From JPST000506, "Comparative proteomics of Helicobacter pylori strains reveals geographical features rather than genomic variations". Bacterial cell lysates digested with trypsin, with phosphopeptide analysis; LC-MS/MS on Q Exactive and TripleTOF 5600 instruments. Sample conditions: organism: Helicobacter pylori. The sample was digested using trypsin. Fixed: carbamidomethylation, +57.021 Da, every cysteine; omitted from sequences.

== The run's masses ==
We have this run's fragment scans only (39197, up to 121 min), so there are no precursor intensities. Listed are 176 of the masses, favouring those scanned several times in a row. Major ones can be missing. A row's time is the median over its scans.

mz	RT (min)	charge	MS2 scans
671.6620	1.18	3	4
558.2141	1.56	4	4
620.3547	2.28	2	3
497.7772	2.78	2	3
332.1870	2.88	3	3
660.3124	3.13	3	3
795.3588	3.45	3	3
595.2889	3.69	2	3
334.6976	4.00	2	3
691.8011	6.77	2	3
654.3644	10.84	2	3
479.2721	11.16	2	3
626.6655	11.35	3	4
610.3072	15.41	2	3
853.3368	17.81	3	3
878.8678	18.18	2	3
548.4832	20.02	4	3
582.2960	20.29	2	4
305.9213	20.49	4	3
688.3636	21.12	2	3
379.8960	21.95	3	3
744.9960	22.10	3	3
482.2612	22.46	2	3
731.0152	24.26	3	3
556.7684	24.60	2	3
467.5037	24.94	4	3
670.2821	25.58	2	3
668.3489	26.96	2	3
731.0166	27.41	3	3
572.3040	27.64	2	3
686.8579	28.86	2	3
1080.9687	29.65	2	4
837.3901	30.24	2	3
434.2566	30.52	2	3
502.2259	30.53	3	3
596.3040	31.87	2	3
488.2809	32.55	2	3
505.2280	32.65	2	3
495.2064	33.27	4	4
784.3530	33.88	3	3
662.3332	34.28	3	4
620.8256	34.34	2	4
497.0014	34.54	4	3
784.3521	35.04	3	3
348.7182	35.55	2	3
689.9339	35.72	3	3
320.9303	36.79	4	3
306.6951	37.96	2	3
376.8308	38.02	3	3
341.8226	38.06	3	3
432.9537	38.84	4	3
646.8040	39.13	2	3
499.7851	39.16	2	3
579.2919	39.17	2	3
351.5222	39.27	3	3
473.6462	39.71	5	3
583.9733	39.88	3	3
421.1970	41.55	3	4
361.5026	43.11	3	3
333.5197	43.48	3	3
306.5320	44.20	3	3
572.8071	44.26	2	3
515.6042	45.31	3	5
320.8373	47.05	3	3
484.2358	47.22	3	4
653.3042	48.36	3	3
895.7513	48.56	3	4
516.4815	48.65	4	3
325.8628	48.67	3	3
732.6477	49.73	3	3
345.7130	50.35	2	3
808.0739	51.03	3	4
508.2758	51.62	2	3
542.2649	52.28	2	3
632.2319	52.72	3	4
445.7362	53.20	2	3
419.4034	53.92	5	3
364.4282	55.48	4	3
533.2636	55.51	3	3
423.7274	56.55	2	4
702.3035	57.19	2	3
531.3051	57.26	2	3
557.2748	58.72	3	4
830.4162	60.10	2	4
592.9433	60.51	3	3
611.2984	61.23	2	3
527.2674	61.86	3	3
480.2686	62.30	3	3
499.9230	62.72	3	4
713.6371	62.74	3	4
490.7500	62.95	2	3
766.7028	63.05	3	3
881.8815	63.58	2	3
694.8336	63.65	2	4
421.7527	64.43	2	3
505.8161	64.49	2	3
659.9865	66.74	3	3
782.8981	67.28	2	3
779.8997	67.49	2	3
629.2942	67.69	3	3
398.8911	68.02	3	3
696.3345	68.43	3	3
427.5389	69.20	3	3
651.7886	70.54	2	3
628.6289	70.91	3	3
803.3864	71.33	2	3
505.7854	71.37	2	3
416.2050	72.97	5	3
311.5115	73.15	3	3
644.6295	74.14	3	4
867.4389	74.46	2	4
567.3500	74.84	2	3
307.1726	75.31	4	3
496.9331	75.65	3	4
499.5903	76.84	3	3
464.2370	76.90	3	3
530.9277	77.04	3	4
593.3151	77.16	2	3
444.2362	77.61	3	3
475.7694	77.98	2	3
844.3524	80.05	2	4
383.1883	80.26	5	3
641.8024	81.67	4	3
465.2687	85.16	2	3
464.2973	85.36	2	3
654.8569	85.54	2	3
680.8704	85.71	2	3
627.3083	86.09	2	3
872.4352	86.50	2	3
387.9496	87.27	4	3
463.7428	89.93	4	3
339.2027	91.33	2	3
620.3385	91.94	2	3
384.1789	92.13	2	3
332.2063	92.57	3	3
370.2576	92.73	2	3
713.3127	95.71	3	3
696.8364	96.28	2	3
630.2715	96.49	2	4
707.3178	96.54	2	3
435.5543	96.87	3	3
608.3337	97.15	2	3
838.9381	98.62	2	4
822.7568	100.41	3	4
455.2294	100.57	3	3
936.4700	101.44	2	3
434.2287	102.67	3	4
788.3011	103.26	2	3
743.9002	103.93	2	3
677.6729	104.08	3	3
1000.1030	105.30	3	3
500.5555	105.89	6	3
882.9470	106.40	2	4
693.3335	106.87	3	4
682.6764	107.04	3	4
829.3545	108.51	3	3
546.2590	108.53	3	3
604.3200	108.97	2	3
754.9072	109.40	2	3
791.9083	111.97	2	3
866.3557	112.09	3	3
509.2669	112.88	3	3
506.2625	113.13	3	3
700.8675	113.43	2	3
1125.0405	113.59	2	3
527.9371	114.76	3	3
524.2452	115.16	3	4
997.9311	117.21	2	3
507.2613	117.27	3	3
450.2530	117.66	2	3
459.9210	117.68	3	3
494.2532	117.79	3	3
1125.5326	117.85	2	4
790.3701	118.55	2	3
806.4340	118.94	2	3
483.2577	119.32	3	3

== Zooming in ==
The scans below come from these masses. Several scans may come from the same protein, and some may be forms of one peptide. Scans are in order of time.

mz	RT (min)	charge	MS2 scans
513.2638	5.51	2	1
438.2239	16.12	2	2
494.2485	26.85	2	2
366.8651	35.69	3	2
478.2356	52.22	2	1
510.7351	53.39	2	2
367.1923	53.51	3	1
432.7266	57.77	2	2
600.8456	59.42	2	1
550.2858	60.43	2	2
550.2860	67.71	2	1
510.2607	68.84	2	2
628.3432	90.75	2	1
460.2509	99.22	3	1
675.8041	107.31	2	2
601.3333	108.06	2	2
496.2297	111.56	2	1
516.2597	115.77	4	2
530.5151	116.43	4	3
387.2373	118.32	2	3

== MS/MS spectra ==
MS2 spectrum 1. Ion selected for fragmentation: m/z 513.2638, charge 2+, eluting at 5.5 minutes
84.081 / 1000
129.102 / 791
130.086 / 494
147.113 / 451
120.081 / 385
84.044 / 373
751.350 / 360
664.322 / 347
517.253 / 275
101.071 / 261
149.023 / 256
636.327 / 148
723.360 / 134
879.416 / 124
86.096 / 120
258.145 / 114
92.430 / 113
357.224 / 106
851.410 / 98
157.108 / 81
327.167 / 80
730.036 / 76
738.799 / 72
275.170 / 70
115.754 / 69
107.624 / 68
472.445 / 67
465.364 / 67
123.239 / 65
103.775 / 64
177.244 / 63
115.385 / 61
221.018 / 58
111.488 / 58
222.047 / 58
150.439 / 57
Assignment: RSICFSQK (confidence 0.99)
Protein: a variant or close relative of Lipoprotein (HG562_02740, A0AAE7TS54)
Assigned peaks:
- immonium K-NH3, 84.081
- y1-H2O, 129.102
- y1-NH3, 130.086
- y1, 147.113
- immonium F, 120.081
- immonium Q-NH3, 84.044
- b6, 751.350
- b5, 664.322
- b4, 517.253
- immonium Q, 101.071
- a5, 636.327
- a6, 723.360
- b7, 879.416
- immonium L/I, 86.096
- y2-NH3, 258.145
- b3, 357.224
- y7-H2O, 851.410
- y2, 275.170

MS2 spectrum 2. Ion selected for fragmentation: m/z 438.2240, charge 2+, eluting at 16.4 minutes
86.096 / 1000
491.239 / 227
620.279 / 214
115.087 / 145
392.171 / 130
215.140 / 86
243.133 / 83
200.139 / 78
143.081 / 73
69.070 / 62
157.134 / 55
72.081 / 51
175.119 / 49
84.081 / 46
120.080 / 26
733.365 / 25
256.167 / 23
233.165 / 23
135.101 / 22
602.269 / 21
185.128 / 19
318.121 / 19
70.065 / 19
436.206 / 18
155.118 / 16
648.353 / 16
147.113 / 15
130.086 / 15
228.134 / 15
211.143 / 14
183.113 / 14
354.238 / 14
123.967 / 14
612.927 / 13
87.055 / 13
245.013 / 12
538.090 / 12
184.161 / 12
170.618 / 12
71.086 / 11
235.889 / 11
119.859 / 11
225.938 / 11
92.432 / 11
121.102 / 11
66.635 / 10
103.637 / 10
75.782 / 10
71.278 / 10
Assignment: AAIEVGCR (confidence 0.99)
Protein: 2-oxoglutarate synthase subunit alpha (BIZ48_02815, A0A0K9MSJ2)
Assigned peaks:
- immonium L/I, 86.096
- y4, 491.239
- y5, 620.279
- a2, 115.087
- y3, 392.171
- int(IE-CO), 215.140
- int(IE), 243.133
- b2, 143.081
- int(AI-CO), 157.134
- immonium V, 72.081
- y1, 175.119
- y6, 733.365
- b3, 256.167
- y5-H2O, 602.269
- int(AI), 185.128
- y2-NH3, 318.121

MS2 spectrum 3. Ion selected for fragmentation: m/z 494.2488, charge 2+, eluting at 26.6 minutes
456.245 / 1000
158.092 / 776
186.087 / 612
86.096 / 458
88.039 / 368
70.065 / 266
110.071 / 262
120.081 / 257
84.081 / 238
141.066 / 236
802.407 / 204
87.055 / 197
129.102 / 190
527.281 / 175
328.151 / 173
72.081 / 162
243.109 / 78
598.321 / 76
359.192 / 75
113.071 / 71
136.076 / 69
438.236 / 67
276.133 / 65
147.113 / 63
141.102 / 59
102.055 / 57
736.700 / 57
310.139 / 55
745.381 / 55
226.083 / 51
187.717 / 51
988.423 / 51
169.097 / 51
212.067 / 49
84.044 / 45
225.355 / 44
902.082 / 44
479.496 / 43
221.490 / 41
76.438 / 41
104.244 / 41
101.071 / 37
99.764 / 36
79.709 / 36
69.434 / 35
Assignment: NAGFAAPPDK (confidence 0.99)
Protein: TonB-dependent receptor family protein (F7218_02790, A0A7K1NZE2)
Assigned peaks:
- y4, 456.245
- a2, 158.092
- b2, 186.087
- immonium D, 88.039
- immonium P, 70.065
- immonium F, 120.081
- immonium K-NH3, 84.081
- y8, 802.407
- a1, 87.055
- y1-H2O, 129.102
- y5, 527.281
- b3, 243.109
- y6, 598.321
- y3, 359.192
- y4-H2O, 438.236
- int(AGF), 276.133
- y1, 147.113
- int(AP-CO), 141.102
- int(PPD), 310.139
- y7, 745.381
- b3-NH3, 226.083
- int(AP), 169.097

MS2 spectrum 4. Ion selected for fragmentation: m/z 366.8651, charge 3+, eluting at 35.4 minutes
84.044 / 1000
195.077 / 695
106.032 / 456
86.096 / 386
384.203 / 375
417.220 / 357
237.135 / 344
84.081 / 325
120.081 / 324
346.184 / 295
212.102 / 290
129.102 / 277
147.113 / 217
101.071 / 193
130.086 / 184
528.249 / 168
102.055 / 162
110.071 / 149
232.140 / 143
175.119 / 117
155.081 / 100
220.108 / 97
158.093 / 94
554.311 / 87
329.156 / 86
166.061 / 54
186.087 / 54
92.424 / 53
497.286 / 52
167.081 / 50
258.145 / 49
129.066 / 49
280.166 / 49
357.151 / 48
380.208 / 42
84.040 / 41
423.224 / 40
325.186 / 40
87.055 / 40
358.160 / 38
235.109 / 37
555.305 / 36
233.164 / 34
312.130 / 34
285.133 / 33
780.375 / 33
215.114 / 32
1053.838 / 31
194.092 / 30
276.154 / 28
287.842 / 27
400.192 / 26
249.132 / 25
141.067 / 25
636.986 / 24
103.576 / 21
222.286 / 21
Assignment: VHFLGQANGR (confidence 0.99)
Protein: 2-oxoglutarate synthase subunit alpha (BIZ48_02815, A0A0K9MSJ2)
Assigned peaks:
- immonium Q-NH3, 84.044
- immonium L/I, 86.096
- b3, 384.203
- y4, 417.220
- b2, 237.135
- immonium F, 120.081
- y3, 346.184
- immonium Q, 101.071
- y5-NH3, 528.249
- immonium H, 110.071
- y2, 232.140
- y1, 175.119
- y1-NH3, 158.093
- b5, 554.311
- y3-NH3, 329.156
- b4, 497.286
- immonium N, 87.055
- y2-NH3, 215.114
- y4-NH3, 400.192

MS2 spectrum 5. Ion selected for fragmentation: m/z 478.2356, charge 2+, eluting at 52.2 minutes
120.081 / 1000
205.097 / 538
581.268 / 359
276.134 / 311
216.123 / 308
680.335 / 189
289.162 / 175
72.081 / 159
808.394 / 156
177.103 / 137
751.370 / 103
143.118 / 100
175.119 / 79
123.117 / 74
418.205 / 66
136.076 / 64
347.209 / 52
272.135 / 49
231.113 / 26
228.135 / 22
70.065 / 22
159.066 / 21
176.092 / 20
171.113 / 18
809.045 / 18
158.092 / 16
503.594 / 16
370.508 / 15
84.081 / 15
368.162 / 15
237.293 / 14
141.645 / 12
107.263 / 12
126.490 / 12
Assignment: FGAVYENR (confidence 0.99)
Protein: TonB-dependent receptor family protein (F7218_02790, A0A7K1NZE2)
Assigned peaks:
- immonium F, 120.081
- b2, 205.097
- y4, 581.268
- b3, 276.134
- y5, 680.335
- y2, 289.162
- immonium V, 72.081
- y7, 808.394
- a2, 177.103
- y6, 751.370
- int(AV-CO), 143.118
- y1, 175.119
- y3, 418.205
- immonium Y, 136.076
- y2-NH3, 272.135
- int(GAV), 228.135
- int(AV), 171.113
- y1-NH3, 158.092

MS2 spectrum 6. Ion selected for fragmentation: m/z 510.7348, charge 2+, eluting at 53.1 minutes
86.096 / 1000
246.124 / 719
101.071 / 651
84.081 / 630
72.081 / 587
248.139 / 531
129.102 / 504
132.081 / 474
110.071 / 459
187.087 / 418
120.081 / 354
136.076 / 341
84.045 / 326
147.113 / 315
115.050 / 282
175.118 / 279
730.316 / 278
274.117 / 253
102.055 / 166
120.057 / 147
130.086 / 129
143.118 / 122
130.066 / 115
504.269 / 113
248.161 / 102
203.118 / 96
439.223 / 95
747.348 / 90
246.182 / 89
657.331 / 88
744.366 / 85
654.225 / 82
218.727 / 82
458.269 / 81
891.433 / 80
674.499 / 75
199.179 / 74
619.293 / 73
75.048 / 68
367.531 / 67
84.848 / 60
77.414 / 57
Assignment: SWQDEEVK (confidence 0.99)
Protein: TonB-dependent receptor family protein (F7218_02790, A0A7K1NZE2)
Assigned peaks:
- a2, 246.124
- immonium Q, 101.071
- immonium K-NH3, 84.081
- immonium V, 72.081
- y1-H2O, 129.102
- immonium E-H2O, 84.045
- y1, 147.113
- y6-NH3, 730.316
- b2, 274.117
- immonium E, 102.055
- y1-NH3, 130.086
- y4, 504.269
- y6, 747.348
- y2, 246.182
- y5, 619.293

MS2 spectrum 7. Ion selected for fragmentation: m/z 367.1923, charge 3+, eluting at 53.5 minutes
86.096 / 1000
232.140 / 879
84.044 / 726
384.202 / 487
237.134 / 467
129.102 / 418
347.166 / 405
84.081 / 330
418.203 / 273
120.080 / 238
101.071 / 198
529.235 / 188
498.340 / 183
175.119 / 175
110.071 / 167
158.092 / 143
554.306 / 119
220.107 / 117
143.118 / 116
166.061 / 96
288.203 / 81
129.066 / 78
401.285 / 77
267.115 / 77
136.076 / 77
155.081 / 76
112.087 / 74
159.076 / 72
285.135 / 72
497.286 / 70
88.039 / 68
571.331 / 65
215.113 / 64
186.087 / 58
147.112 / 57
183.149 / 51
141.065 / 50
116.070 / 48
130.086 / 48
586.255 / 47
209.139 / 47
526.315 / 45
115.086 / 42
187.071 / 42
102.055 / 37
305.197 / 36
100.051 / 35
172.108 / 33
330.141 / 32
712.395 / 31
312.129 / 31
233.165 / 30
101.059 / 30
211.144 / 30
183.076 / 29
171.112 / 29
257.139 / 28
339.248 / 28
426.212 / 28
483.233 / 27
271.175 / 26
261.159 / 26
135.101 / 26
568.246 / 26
Against scan 4, this peptide measures about 0.98 Da heavier. Recurring here: that scan's b2, b3, b4, b5, y1 and y2. Shifted by that mass: scan 4's y3 to 347.166, y4 to 418.203.
Assignment: VHFLGQAN[Deamidated]GR (confidence 0.99)
Protein: 2-oxoglutarate synthase subunit alpha (BIZ48_02815, A0A0K9MSJ2)
Assigned peaks:
- immonium L/I, 86.096
- y2, 232.140
- immonium Q-NH3, 84.044
- b3, 384.202
- b2, 237.134
- y3, 347.166
- y4, 418.203
- immonium F, 120.080
- immonium Q, 101.071
- y5-NH3, 529.235
- y1, 175.119
- immonium H, 110.071
- y1-NH3, 158.092
- b5, 554.306
- int(LG-CO), 143.118
- immonium R-NH3, 112.087
- int(AN[Deamidated]-CO), 159.076
- int(HF), 285.135
- b4, 497.286
- y2-NH3, 215.113
- int(GQ), 186.087
- y6-NH3, 586.255
- a2, 209.139
- a5, 526.315
- int(AN[Deamidated]), 187.071
- y3-NH3, 330.141
- int(FL-CO), 233.165
- int(LG), 171.112
- int(HF-CO), 257.139
- int(FL), 261.159

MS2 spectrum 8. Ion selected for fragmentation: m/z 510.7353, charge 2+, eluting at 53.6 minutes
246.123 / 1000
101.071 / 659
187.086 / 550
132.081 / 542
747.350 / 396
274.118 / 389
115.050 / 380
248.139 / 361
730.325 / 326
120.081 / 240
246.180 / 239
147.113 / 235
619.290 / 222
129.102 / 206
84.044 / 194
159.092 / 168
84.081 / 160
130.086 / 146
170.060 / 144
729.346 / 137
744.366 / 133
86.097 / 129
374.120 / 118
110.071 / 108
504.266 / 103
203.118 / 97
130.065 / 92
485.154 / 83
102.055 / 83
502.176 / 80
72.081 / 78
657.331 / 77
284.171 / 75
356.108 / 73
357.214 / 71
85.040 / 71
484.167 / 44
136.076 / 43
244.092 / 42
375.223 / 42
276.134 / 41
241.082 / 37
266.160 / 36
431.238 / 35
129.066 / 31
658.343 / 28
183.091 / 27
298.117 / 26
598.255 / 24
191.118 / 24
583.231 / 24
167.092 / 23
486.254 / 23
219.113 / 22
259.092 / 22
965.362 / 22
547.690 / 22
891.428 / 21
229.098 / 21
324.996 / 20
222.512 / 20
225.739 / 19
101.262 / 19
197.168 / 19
The same precursor as scan 6. Shared peaks include scan 6's b2, y1, y2, y4, y5 and y6.
Assignment: SWQDEEVK (confidence 0.99)
Protein: TonB-dependent receptor family protein (F7218_02790, A0A7K1NZE2)
Assigned peaks:
- a2, 246.123
- immonium Q, 101.071
- y6, 747.350
- b2, 274.118
- y6-NH3, 730.325
- y2, 246.180
- y1, 147.113
- y5, 619.290
- y1-H2O, 129.102
- immonium E-H2O, 84.044
- immonium W, 159.092
- immonium K-NH3, 84.081
- y1-NH3, 130.086
- y6-H2O, 729.346
- int(DEE), 374.120
- y4, 504.266
- immonium E, 102.055
- int(QDEE), 502.176
- immonium V, 72.081
- int(DEE-H2O), 356.108
- y3-H2O, 357.214
- y3, 375.223
- y4-H2O, 486.254

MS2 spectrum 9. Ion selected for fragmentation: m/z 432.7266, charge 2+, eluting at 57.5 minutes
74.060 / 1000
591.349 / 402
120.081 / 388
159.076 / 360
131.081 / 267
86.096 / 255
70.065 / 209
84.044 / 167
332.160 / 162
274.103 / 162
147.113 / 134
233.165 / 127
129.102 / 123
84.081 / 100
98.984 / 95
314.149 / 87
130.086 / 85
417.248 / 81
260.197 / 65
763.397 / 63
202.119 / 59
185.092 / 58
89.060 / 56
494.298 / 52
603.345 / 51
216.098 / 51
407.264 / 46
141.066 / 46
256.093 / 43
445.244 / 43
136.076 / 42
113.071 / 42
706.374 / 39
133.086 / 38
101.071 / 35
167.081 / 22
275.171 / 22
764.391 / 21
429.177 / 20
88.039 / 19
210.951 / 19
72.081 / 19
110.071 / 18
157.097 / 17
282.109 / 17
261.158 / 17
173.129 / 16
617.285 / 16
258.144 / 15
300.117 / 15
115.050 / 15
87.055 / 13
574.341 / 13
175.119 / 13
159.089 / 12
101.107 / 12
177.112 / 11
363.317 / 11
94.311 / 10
Assignment: TGDPSFIK (confidence 0.99)
Protein: TonB-dependent receptor family protein (F7218_02790, A0A7K1NZE2)
Assigned peaks:
- a1, 74.060
- y5, 591.349
- immonium F, 120.081
- b2, 159.076
- a2, 131.081
- immonium L/I, 86.096
- immonium P, 70.065
- int(PSF), 332.160
- b3, 274.103
- y1, 147.113
- int(FI-CO), 233.165
- y1-H2O, 129.102
- immonium K-NH3, 84.081
- int(PSF-H2O), 314.149
- y1-NH3, 130.086
- y2, 260.197
- y7, 763.397
- int(PS), 185.092
- y4, 494.298
- y3, 407.264
- b2-H2O, 141.066
- b3-H2O, 256.093
- int(PSFI), 445.244
- y6, 706.374
- int(PS-H2O), 167.081
- immonium D, 88.039
- int(PS-CO), 157.097
- int(DPS-H2O), 282.109
- int(FI), 261.158
- int(DPS), 300.117
- immonium K, 101.107

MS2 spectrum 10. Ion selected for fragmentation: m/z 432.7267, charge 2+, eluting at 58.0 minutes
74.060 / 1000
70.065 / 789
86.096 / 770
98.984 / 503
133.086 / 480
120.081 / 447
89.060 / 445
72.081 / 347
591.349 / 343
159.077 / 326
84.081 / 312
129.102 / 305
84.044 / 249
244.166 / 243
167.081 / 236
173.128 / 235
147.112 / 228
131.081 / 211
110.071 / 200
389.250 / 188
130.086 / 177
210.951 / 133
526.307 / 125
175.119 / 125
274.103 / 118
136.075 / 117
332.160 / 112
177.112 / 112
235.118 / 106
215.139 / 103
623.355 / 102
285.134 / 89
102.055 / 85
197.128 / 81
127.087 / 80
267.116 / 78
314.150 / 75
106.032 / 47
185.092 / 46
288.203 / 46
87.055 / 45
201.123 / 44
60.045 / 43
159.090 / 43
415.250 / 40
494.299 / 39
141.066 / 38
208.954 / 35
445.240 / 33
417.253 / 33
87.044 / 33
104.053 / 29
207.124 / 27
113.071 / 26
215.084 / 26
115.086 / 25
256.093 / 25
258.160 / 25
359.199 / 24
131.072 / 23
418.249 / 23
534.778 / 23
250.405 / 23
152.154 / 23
Same precursor as scan 9. Shared peaks include that scan's b2, b3, y1, y4 and y5.
Assignment: TGDPSFIK (confidence 0.90)
Protein: TonB-dependent receptor family protein (F7218_02790, A0A7K1NZE2)
Assigned peaks:
- a1, 74.060
- immonium P, 70.065
- immonium L/I, 86.096
- immonium F, 120.081
- y5, 591.349
- b2, 159.077
- immonium K-NH3, 84.081
- y1-H2O, 129.102
- int(PS-H2O), 167.081
- y1, 147.112
- a2, 131.081
- y1-NH3, 130.086
- b3, 274.103
- int(PSF), 332.160
- int(PSF-H2O), 314.150
- int(PS), 185.092
- immonium S, 60.045
- y4, 494.299
- b2-H2O, 141.066
- b3-H2O, 256.093

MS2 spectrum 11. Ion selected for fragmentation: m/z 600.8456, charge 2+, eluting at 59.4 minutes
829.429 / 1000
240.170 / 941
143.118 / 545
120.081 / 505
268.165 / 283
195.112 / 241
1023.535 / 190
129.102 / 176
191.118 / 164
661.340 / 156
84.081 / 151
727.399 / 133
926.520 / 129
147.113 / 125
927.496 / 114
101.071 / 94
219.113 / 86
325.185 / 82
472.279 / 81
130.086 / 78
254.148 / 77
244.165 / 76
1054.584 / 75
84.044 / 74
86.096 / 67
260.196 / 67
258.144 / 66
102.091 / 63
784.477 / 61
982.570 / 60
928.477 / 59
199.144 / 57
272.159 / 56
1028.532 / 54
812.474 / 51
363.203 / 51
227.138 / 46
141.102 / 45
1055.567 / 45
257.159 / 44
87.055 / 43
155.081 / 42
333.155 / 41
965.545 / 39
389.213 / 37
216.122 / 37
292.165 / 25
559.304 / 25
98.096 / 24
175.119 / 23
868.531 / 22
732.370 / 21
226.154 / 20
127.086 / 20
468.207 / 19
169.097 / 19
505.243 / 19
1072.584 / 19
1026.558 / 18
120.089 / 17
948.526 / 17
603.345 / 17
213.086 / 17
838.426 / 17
Assignment: FANLRPLNQK (confidence 0.50); else FANLRPINQK (confidence 0.50)
Leucine and isoleucine cannot be told apart here.
Protein: TonB-dependent receptor family protein (F7218_02790, A0A7K1NZE2)
Assigned peaks (top candidate):
- immonium F, 120.081
- y1-H2O, 129.102
- a2, 191.118
- immonium K-NH3, 84.081
- b8, 926.520
- y1, 147.113
- immonium Q, 101.071
- b2, 219.113
- int(PLN), 325.185
- y1-NH3, 130.086
- b9, 1054.584
- immonium Q-NH3, 84.044
- immonium L/I, 86.096
- y2-NH3, 258.144
- a7, 784.477
- y8, 982.570
- b7, 812.474
- y2-H2O, 257.159
- immonium N, 87.055
- b3, 333.155
- y8-NH3, 965.545
- y3, 389.213
- y7, 868.531

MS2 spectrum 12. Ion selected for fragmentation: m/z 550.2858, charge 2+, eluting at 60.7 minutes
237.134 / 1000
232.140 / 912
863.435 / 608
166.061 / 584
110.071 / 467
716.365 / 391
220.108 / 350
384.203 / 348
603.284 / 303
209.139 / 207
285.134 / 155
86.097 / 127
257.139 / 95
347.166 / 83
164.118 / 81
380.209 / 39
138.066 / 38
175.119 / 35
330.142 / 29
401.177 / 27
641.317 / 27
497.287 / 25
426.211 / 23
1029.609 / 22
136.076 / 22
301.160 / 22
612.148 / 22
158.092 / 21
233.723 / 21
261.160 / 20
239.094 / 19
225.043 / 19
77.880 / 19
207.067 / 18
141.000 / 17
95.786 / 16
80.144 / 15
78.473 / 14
Same neutral mass as scan 7, in a different charge state, but 7 min later. The peaks in common include scan 7's b2, b3, b4, y1, y2 and y3.
Assignment: VHFLGQAN[Deamidated]GR (confidence 0.99)
Protein: 2-oxoglutarate synthase subunit alpha (BIZ48_02815, A0A0K9MSJ2)
Assigned peaks:
- b2, 237.134
- y2, 232.140
- y8, 863.435
- immonium H, 110.071
- y7, 716.365
- b3, 384.203
- y6, 603.284
- a2, 209.139
- int(HF), 285.134
- immonium L/I, 86.097
- int(HF-CO), 257.139
- y3, 347.166
- y1, 175.119
- y3-NH3, 330.142
- y4-NH3, 401.177
- b4, 497.287
- y1-NH3, 158.092
- int(FL), 261.160

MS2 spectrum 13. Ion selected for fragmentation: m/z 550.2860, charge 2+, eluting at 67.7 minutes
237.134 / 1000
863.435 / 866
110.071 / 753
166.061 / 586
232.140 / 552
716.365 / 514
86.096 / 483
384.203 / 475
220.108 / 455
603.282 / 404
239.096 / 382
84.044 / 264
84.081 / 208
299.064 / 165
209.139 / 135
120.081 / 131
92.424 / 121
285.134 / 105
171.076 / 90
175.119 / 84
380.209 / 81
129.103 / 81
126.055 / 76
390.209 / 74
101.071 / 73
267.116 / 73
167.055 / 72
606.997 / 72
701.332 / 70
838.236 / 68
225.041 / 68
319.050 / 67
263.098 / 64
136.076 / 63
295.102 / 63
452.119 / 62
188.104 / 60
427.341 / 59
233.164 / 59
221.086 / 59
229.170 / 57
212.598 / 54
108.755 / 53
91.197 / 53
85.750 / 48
The same precursor as scan 12, but 7 min later. Recurring here: scan 12's b2, b3, y1, y2, y6, y7 and y8.
Assignment: VHFLGQAN[Deamidated]GR (confidence 0.98)
Protein: 2-oxoglutarate synthase subunit alpha (BIZ48_02815, A0A0K9MSJ2)
Assigned peaks:
- b2, 237.134
- y8, 863.435
- immonium H, 110.071
- y2, 232.140
- y7, 716.365
- immonium L/I, 86.096
- b3, 384.203
- y6, 603.282
- immonium Q-NH3, 84.044
- a2, 209.139
- immonium F, 120.081
- int(HF), 285.134
- y1, 175.119
- immonium Q, 101.071

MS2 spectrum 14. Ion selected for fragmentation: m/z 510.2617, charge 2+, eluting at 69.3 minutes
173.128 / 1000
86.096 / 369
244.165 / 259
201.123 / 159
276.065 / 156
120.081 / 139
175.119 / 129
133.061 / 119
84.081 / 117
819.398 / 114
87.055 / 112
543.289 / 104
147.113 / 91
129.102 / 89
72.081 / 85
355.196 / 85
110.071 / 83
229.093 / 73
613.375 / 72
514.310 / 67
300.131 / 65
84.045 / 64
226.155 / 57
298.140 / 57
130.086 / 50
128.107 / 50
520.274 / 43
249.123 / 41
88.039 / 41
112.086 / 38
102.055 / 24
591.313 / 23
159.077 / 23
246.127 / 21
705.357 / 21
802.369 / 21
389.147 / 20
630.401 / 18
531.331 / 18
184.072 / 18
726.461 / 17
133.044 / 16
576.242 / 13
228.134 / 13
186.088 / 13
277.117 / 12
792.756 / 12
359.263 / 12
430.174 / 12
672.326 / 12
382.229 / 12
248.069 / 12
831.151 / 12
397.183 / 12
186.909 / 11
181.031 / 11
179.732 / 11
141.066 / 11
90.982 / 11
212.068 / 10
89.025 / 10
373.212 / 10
Assignment: SINNAFEPK (confidence 0.99)
Protein: TonB-dependent receptor family protein (F7218_02790, A0A7K1NZE2)
Assigned peaks:
- a2, 173.128
- immonium L/I, 86.096
- y2, 244.165
- b2, 201.123
- immonium F, 120.081
- immonium K-NH3, 84.081
- y7, 819.398
- immonium N, 87.055
- y1, 147.113
- y1-H2O, 129.102
- y3-H2O, 355.196
- int(NN), 229.093
- int(NNA), 300.131
- immonium E-H2O, 84.045
- y2-H2O, 226.155
- b3-NH3, 298.140
- y1-NH3, 130.086
- y4, 520.274
- int(FE-CO), 249.123
- immonium E, 102.055
- y5, 591.313
- y6, 705.357
- y7-NH3, 802.369
- int(IN), 228.134
- int(NA), 186.088
- int(FE), 277.117
- y3, 373.212

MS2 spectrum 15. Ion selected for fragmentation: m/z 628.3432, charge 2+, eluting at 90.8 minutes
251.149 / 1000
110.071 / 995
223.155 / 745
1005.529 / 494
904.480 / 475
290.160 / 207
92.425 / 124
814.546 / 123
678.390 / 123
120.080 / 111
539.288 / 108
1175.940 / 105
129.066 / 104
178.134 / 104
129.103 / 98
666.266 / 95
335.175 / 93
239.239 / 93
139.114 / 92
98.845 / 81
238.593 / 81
Assignment: HLTPEYVIQR (confidence 0.45); else HITPEYVIQR (confidence 0.45)
Leucine and isoleucine cannot be told apart here.
Protein: Lipoprotein (HG562_02740, A0AAE7TS54)
Assigned peaks (top candidate):
- b2, 251.149
- immonium H, 110.071
- a2, 223.155
- y8, 1005.529
- y7, 904.480
- y5, 678.390

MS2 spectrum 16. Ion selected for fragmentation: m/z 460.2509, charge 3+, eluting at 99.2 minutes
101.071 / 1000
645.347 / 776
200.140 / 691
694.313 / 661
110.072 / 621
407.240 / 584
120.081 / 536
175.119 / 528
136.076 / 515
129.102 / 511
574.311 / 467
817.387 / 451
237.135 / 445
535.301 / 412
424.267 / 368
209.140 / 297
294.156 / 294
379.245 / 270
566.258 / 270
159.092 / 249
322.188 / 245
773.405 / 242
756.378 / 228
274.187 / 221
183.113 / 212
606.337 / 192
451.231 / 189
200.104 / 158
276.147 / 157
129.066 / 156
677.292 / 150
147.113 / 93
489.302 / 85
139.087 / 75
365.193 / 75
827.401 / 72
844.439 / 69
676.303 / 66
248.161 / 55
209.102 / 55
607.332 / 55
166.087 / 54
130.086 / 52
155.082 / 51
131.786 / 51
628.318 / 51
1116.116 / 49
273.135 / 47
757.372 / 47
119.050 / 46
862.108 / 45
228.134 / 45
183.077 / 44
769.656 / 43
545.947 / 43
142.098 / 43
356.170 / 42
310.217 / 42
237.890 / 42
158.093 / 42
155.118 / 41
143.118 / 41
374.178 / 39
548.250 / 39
Assignment: HVGIQAQANWVR (confidence 0.99)
Protein: TonB-dependent receptor family protein (F7218_02790, A0A7K1NZE2)
Assigned peaks:
- immonium Q, 101.071
- y5, 645.347
- immonium H, 110.072
- b4, 407.240
- y1, 175.119
- y4, 574.311
- b2, 237.135
- b5, 535.301
- a2, 209.140
- b3, 294.156
- a4, 379.245
- immonium W, 159.092
- y6, 773.405
- y6-NH3, 756.378
- y2, 274.187
- b6, 606.337
- int(QA), 200.104
- b3-H2O, 276.147
- y7, 844.439
- y5-NH3, 628.318
- y1-NH3, 158.093

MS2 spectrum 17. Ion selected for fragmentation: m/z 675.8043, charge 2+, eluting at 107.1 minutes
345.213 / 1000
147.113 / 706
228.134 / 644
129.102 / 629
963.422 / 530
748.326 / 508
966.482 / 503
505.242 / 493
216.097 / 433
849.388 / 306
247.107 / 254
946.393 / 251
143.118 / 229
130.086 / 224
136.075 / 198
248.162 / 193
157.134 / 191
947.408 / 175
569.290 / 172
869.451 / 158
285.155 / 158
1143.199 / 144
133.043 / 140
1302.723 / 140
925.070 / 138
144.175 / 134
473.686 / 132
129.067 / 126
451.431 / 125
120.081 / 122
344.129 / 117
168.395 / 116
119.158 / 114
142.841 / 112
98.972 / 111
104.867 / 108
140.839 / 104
Assignment: [Gln->pyro-Glu]-QYLNTNECPTK (confidence 0.99)
Protein: a variant or close relative of TonB-dependent receptor family protein (F7218_02790, A0A7K1NZE2)
Assigned peaks:
- y3, 345.213
- y1, 147.113
- int(LN), 228.134
- y1-H2O, 129.102
- y8, 963.422
- y6, 748.326
- y4, 505.242
- int(NT), 216.097
- y7, 849.388
- a2, 247.107
- y8-NH3, 946.393
- y1-NH3, 130.086
- immonium Y, 136.075
- y2, 248.162
- immonium C(cam), 133.043

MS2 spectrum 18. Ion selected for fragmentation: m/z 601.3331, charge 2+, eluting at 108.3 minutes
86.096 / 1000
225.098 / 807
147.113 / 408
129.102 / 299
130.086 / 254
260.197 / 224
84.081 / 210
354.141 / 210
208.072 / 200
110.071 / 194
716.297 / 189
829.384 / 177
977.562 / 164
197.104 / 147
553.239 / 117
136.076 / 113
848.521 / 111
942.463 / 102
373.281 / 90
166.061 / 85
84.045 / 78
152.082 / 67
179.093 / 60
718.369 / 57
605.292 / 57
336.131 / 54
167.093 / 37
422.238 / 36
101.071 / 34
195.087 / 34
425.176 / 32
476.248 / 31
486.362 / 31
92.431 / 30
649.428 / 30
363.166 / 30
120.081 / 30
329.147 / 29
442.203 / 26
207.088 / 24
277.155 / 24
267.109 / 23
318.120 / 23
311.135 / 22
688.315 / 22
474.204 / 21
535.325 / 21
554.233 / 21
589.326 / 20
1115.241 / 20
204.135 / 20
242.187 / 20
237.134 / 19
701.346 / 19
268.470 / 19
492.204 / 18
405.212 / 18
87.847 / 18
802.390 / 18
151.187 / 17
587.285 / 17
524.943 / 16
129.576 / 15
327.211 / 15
Assignment: SHEAQYLIIK (confidence 0.50); else SHEAQYLLIK (confidence 0.50)
Leucine and isoleucine cannot be told apart here.
Protein: Putative Fe(2+) transport protein A (jhp_0533, Q9ZLP5)
Assigned peaks (top candidate):
- immonium L/I, 86.096
- b2, 225.098
- y1, 147.113
- y1-H2O, 129.102
- y1-NH3, 130.086
- y2, 260.197
- immonium K-NH3, 84.081
- b3, 354.141
- immonium H, 110.071
- b6, 716.297
- b7, 829.384
- y8, 977.562
- a2, 197.104
- b5, 553.239
- immonium Y, 136.076
- y7, 848.521
- b8, 942.463
- y3, 373.281
- immonium E-H2O, 84.045
- b3-H2O, 336.131
- immonium Q, 101.071
- b4, 425.176
- int(AQYL), 476.248
- y4, 486.362
- y5, 649.428
- int(AQY), 363.166
- int(EAQ), 329.147
- b2-H2O, 207.088
- int(YL), 277.155
- int(HE), 267.109
- int(EAQ-H2O), 311.135
- y2-H2O, 242.187
- int(QYL), 405.212

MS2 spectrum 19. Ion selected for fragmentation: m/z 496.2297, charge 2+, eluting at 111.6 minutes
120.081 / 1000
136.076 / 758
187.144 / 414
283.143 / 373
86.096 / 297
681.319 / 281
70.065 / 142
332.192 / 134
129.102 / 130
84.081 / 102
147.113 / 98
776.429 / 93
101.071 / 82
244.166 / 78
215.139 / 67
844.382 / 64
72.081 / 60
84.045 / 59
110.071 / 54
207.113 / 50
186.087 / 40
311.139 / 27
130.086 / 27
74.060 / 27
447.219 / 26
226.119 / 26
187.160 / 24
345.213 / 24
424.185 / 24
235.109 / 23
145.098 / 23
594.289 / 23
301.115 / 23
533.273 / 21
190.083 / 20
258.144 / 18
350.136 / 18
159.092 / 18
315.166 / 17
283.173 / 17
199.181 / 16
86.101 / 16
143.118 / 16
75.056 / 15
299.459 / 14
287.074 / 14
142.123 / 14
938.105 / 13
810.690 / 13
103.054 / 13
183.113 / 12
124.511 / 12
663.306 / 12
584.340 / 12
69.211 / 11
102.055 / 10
Assignment: FYSFDGQK (confidence 0.99)
Protein: RNA pyrophosphohydrolase (nudA, A0A1V3A6I6)
Assigned peaks:
- immonium F, 120.081
- immonium Y, 136.076
- a2, 283.143
- y6, 681.319
- y3, 332.192
- y1-H2O, 129.102
- immonium K-NH3, 84.081
- y1, 147.113
- immonium Q, 101.071
- y7, 844.382
- immonium Q-NH3, 84.045
- int(SF-CO), 207.113
- int(GQ), 186.087
- b2, 311.139
- y1-NH3, 130.086
- y4, 447.219
- int(SF), 235.109
- y5, 594.289
- int(DGQ), 301.115
- y2-NH3, 258.144
- int(SFD), 350.136
- y3-NH3, 315.166
- y6-H2O, 663.306

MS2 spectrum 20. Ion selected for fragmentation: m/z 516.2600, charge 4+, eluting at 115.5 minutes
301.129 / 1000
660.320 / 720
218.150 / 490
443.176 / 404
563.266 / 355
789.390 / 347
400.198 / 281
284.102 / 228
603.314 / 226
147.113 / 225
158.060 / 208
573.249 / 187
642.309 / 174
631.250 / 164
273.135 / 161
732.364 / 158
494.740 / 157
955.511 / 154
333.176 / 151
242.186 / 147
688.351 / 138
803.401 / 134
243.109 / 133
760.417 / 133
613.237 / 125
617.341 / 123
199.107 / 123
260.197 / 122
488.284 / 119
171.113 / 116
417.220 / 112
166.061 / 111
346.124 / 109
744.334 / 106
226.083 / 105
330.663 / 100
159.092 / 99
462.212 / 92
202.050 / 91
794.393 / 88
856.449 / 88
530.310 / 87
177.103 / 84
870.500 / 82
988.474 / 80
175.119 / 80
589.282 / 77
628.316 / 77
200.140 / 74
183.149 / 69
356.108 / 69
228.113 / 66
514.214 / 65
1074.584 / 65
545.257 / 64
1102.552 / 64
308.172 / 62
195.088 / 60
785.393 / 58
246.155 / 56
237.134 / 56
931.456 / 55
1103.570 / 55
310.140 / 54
Assignment: YHVSGLHHGPIGFPTEDAK (confidence 0.99)
Protein: 2-oxoglutarate synthase subunit alpha (BIZ48_02815, A0A0K9MSJ2)
Assigned peaks:
- b2, 301.129
- y6, 660.320
- y2, 218.150
- int(PTED), 443.176
- y5, 563.266
- b3, 400.198
- y1, 147.113
- y6-H2O, 642.309
- a2, 273.135
- b9++, 494.740
- y3, 333.176
- int(PT), 199.107
- int(GL), 171.113
- int(TED), 346.124
- y6++, 330.663
- b7, 794.393
- b9, 988.474
- b12++, 628.316
- y2-H2O, 200.140
- int(PTEDA), 514.214
- y5-H2O, 545.257
- int(GLH), 308.172
- int(HG), 195.088
- int(HV), 237.134
- b8, 931.456

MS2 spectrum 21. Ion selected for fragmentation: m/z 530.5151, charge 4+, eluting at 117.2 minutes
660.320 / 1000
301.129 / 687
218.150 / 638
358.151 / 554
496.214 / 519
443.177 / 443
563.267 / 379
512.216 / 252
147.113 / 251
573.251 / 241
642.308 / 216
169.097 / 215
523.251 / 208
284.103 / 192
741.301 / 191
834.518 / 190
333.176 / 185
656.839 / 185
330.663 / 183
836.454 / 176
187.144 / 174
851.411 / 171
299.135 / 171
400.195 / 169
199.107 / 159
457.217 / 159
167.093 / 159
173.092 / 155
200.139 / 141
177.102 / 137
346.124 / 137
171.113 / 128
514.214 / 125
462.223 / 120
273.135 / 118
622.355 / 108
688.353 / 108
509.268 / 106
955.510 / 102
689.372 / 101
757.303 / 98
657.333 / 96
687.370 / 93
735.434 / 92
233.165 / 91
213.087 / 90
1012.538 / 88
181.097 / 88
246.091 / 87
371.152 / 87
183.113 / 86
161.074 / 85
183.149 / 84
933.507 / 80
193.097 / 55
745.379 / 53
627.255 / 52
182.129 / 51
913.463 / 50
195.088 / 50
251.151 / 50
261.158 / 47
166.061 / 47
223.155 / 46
Assignment: no reliable match

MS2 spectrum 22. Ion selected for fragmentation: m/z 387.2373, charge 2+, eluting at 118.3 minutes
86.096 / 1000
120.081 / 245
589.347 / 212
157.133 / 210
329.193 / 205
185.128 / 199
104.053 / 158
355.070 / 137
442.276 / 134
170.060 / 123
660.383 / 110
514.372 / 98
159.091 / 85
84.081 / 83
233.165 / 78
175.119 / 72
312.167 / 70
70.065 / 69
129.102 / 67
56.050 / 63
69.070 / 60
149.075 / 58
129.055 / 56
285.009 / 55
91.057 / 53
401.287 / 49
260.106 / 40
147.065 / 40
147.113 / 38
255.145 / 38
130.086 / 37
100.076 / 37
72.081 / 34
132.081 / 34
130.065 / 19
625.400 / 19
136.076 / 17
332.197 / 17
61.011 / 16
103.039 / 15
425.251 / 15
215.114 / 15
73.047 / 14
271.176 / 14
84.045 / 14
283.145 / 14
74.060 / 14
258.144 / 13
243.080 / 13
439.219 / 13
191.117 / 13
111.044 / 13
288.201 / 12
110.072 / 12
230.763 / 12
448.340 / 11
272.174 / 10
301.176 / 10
Assignment: IAFIGPR (confidence 0.50); else LAFIGPR (confidence 0.50)
Leucine and isoleucine cannot be told apart here.
Protein: D-alanine--D-alanine ligase (ddl, A0AAX0RHK1)
Assigned peaks (top candidate):
- immonium L/I, 86.096
- immonium F, 120.081
- y5, 589.347
- a2, 157.133
- y3, 329.193
- b2, 185.128
- y4, 442.276
- y6, 660.383
- y1, 175.119
- y3-NH3, 312.167
- immonium P, 70.065
- y2-NH3, 255.145
- b3, 332.197
- y4-NH3, 425.251
- y2, 272.174

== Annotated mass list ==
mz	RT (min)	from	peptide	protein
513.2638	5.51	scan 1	RSICFSQK	a variant or close relative of Lipoprotein (A0AAE7TS54)
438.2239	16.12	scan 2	AAIEVGCR	2-oxoglutarate synthase subunit alpha (A0A0K9MSJ2)
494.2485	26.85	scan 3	NAGFAAPPDK	TonB-dependent receptor family protein (A0A7K1NZE2)
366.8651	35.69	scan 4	VHFLGQANGR	2-oxoglutarate synthase subunit alpha (A0A0K9MSJ2)
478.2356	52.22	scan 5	FGAVYENR	TonB-dependent receptor family protein (A0A7K1NZE2)
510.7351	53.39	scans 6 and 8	SWQDEEVK	TonB-dependent receptor family protein (A0A7K1NZE2)
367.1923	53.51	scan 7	VHFLGQAN[Deamidated]GR	2-oxoglutarate synthase subunit alpha (A0A0K9MSJ2)
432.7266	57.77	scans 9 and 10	TGDPSFIK	TonB-dependent receptor family protein (A0A7K1NZE2)
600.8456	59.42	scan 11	FANLRPLNQK (I or L uncertain)	TonB-dependent receptor family protein (A0A7K1NZE2)
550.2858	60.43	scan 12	VHFLGQAN[Deamidated]GR	2-oxoglutarate synthase subunit alpha (A0A0K9MSJ2)
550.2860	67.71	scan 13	VHFLGQAN[Deamidated]GR	2-oxoglutarate synthase subunit alpha (A0A0K9MSJ2)
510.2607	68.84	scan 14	SINNAFEPK	TonB-dependent receptor family protein (A0A7K1NZE2)
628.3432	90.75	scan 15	HLTPEYVIQR (I or L uncertain)	Lipoprotein (A0AAE7TS54)
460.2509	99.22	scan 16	HVGIQAQANWVR	TonB-dependent receptor family protein (A0A7K1NZE2)
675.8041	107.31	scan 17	[Gln->pyro-Glu]-QYLNTNECPTK	a variant or close relative of TonB-dependent receptor family protein (A0A7K1NZE2)
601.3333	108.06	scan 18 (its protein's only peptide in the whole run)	SHEAQYLIIK (I or L uncertain)	jhp_0533 (rests on one peptide)
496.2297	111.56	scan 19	FYSFDGQK	nudA
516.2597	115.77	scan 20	YHVSGLHHGPIGFPTEDAK	2-oxoglutarate synthase subunit alpha (A0A0K9MSJ2)
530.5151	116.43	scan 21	unknown	-
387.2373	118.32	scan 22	IAFIGPR (I or L uncertain)	ddl

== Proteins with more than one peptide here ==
- Scans 1 and 15: 2 peptides of Lipoprotein (HG562_02740, A0AAE7TS54) or of its close relatives.
- Scans 2, 4, 7, 12, 13 and 20: 3 peptides of 2-oxoglutarate synthase subunit alpha (BIZ48_02815, A0A0K9MSJ2). These scans cover residues 15-22, 226-244 and 352-361 of its 375 residues.
- Scans 3, 5, 6, 8, 9, 10, 11, 14, 16 and 17: 8 peptides of TonB-dependent receptor family protein (F7218_02790, A0A7K1NZE2) or of its close relatives.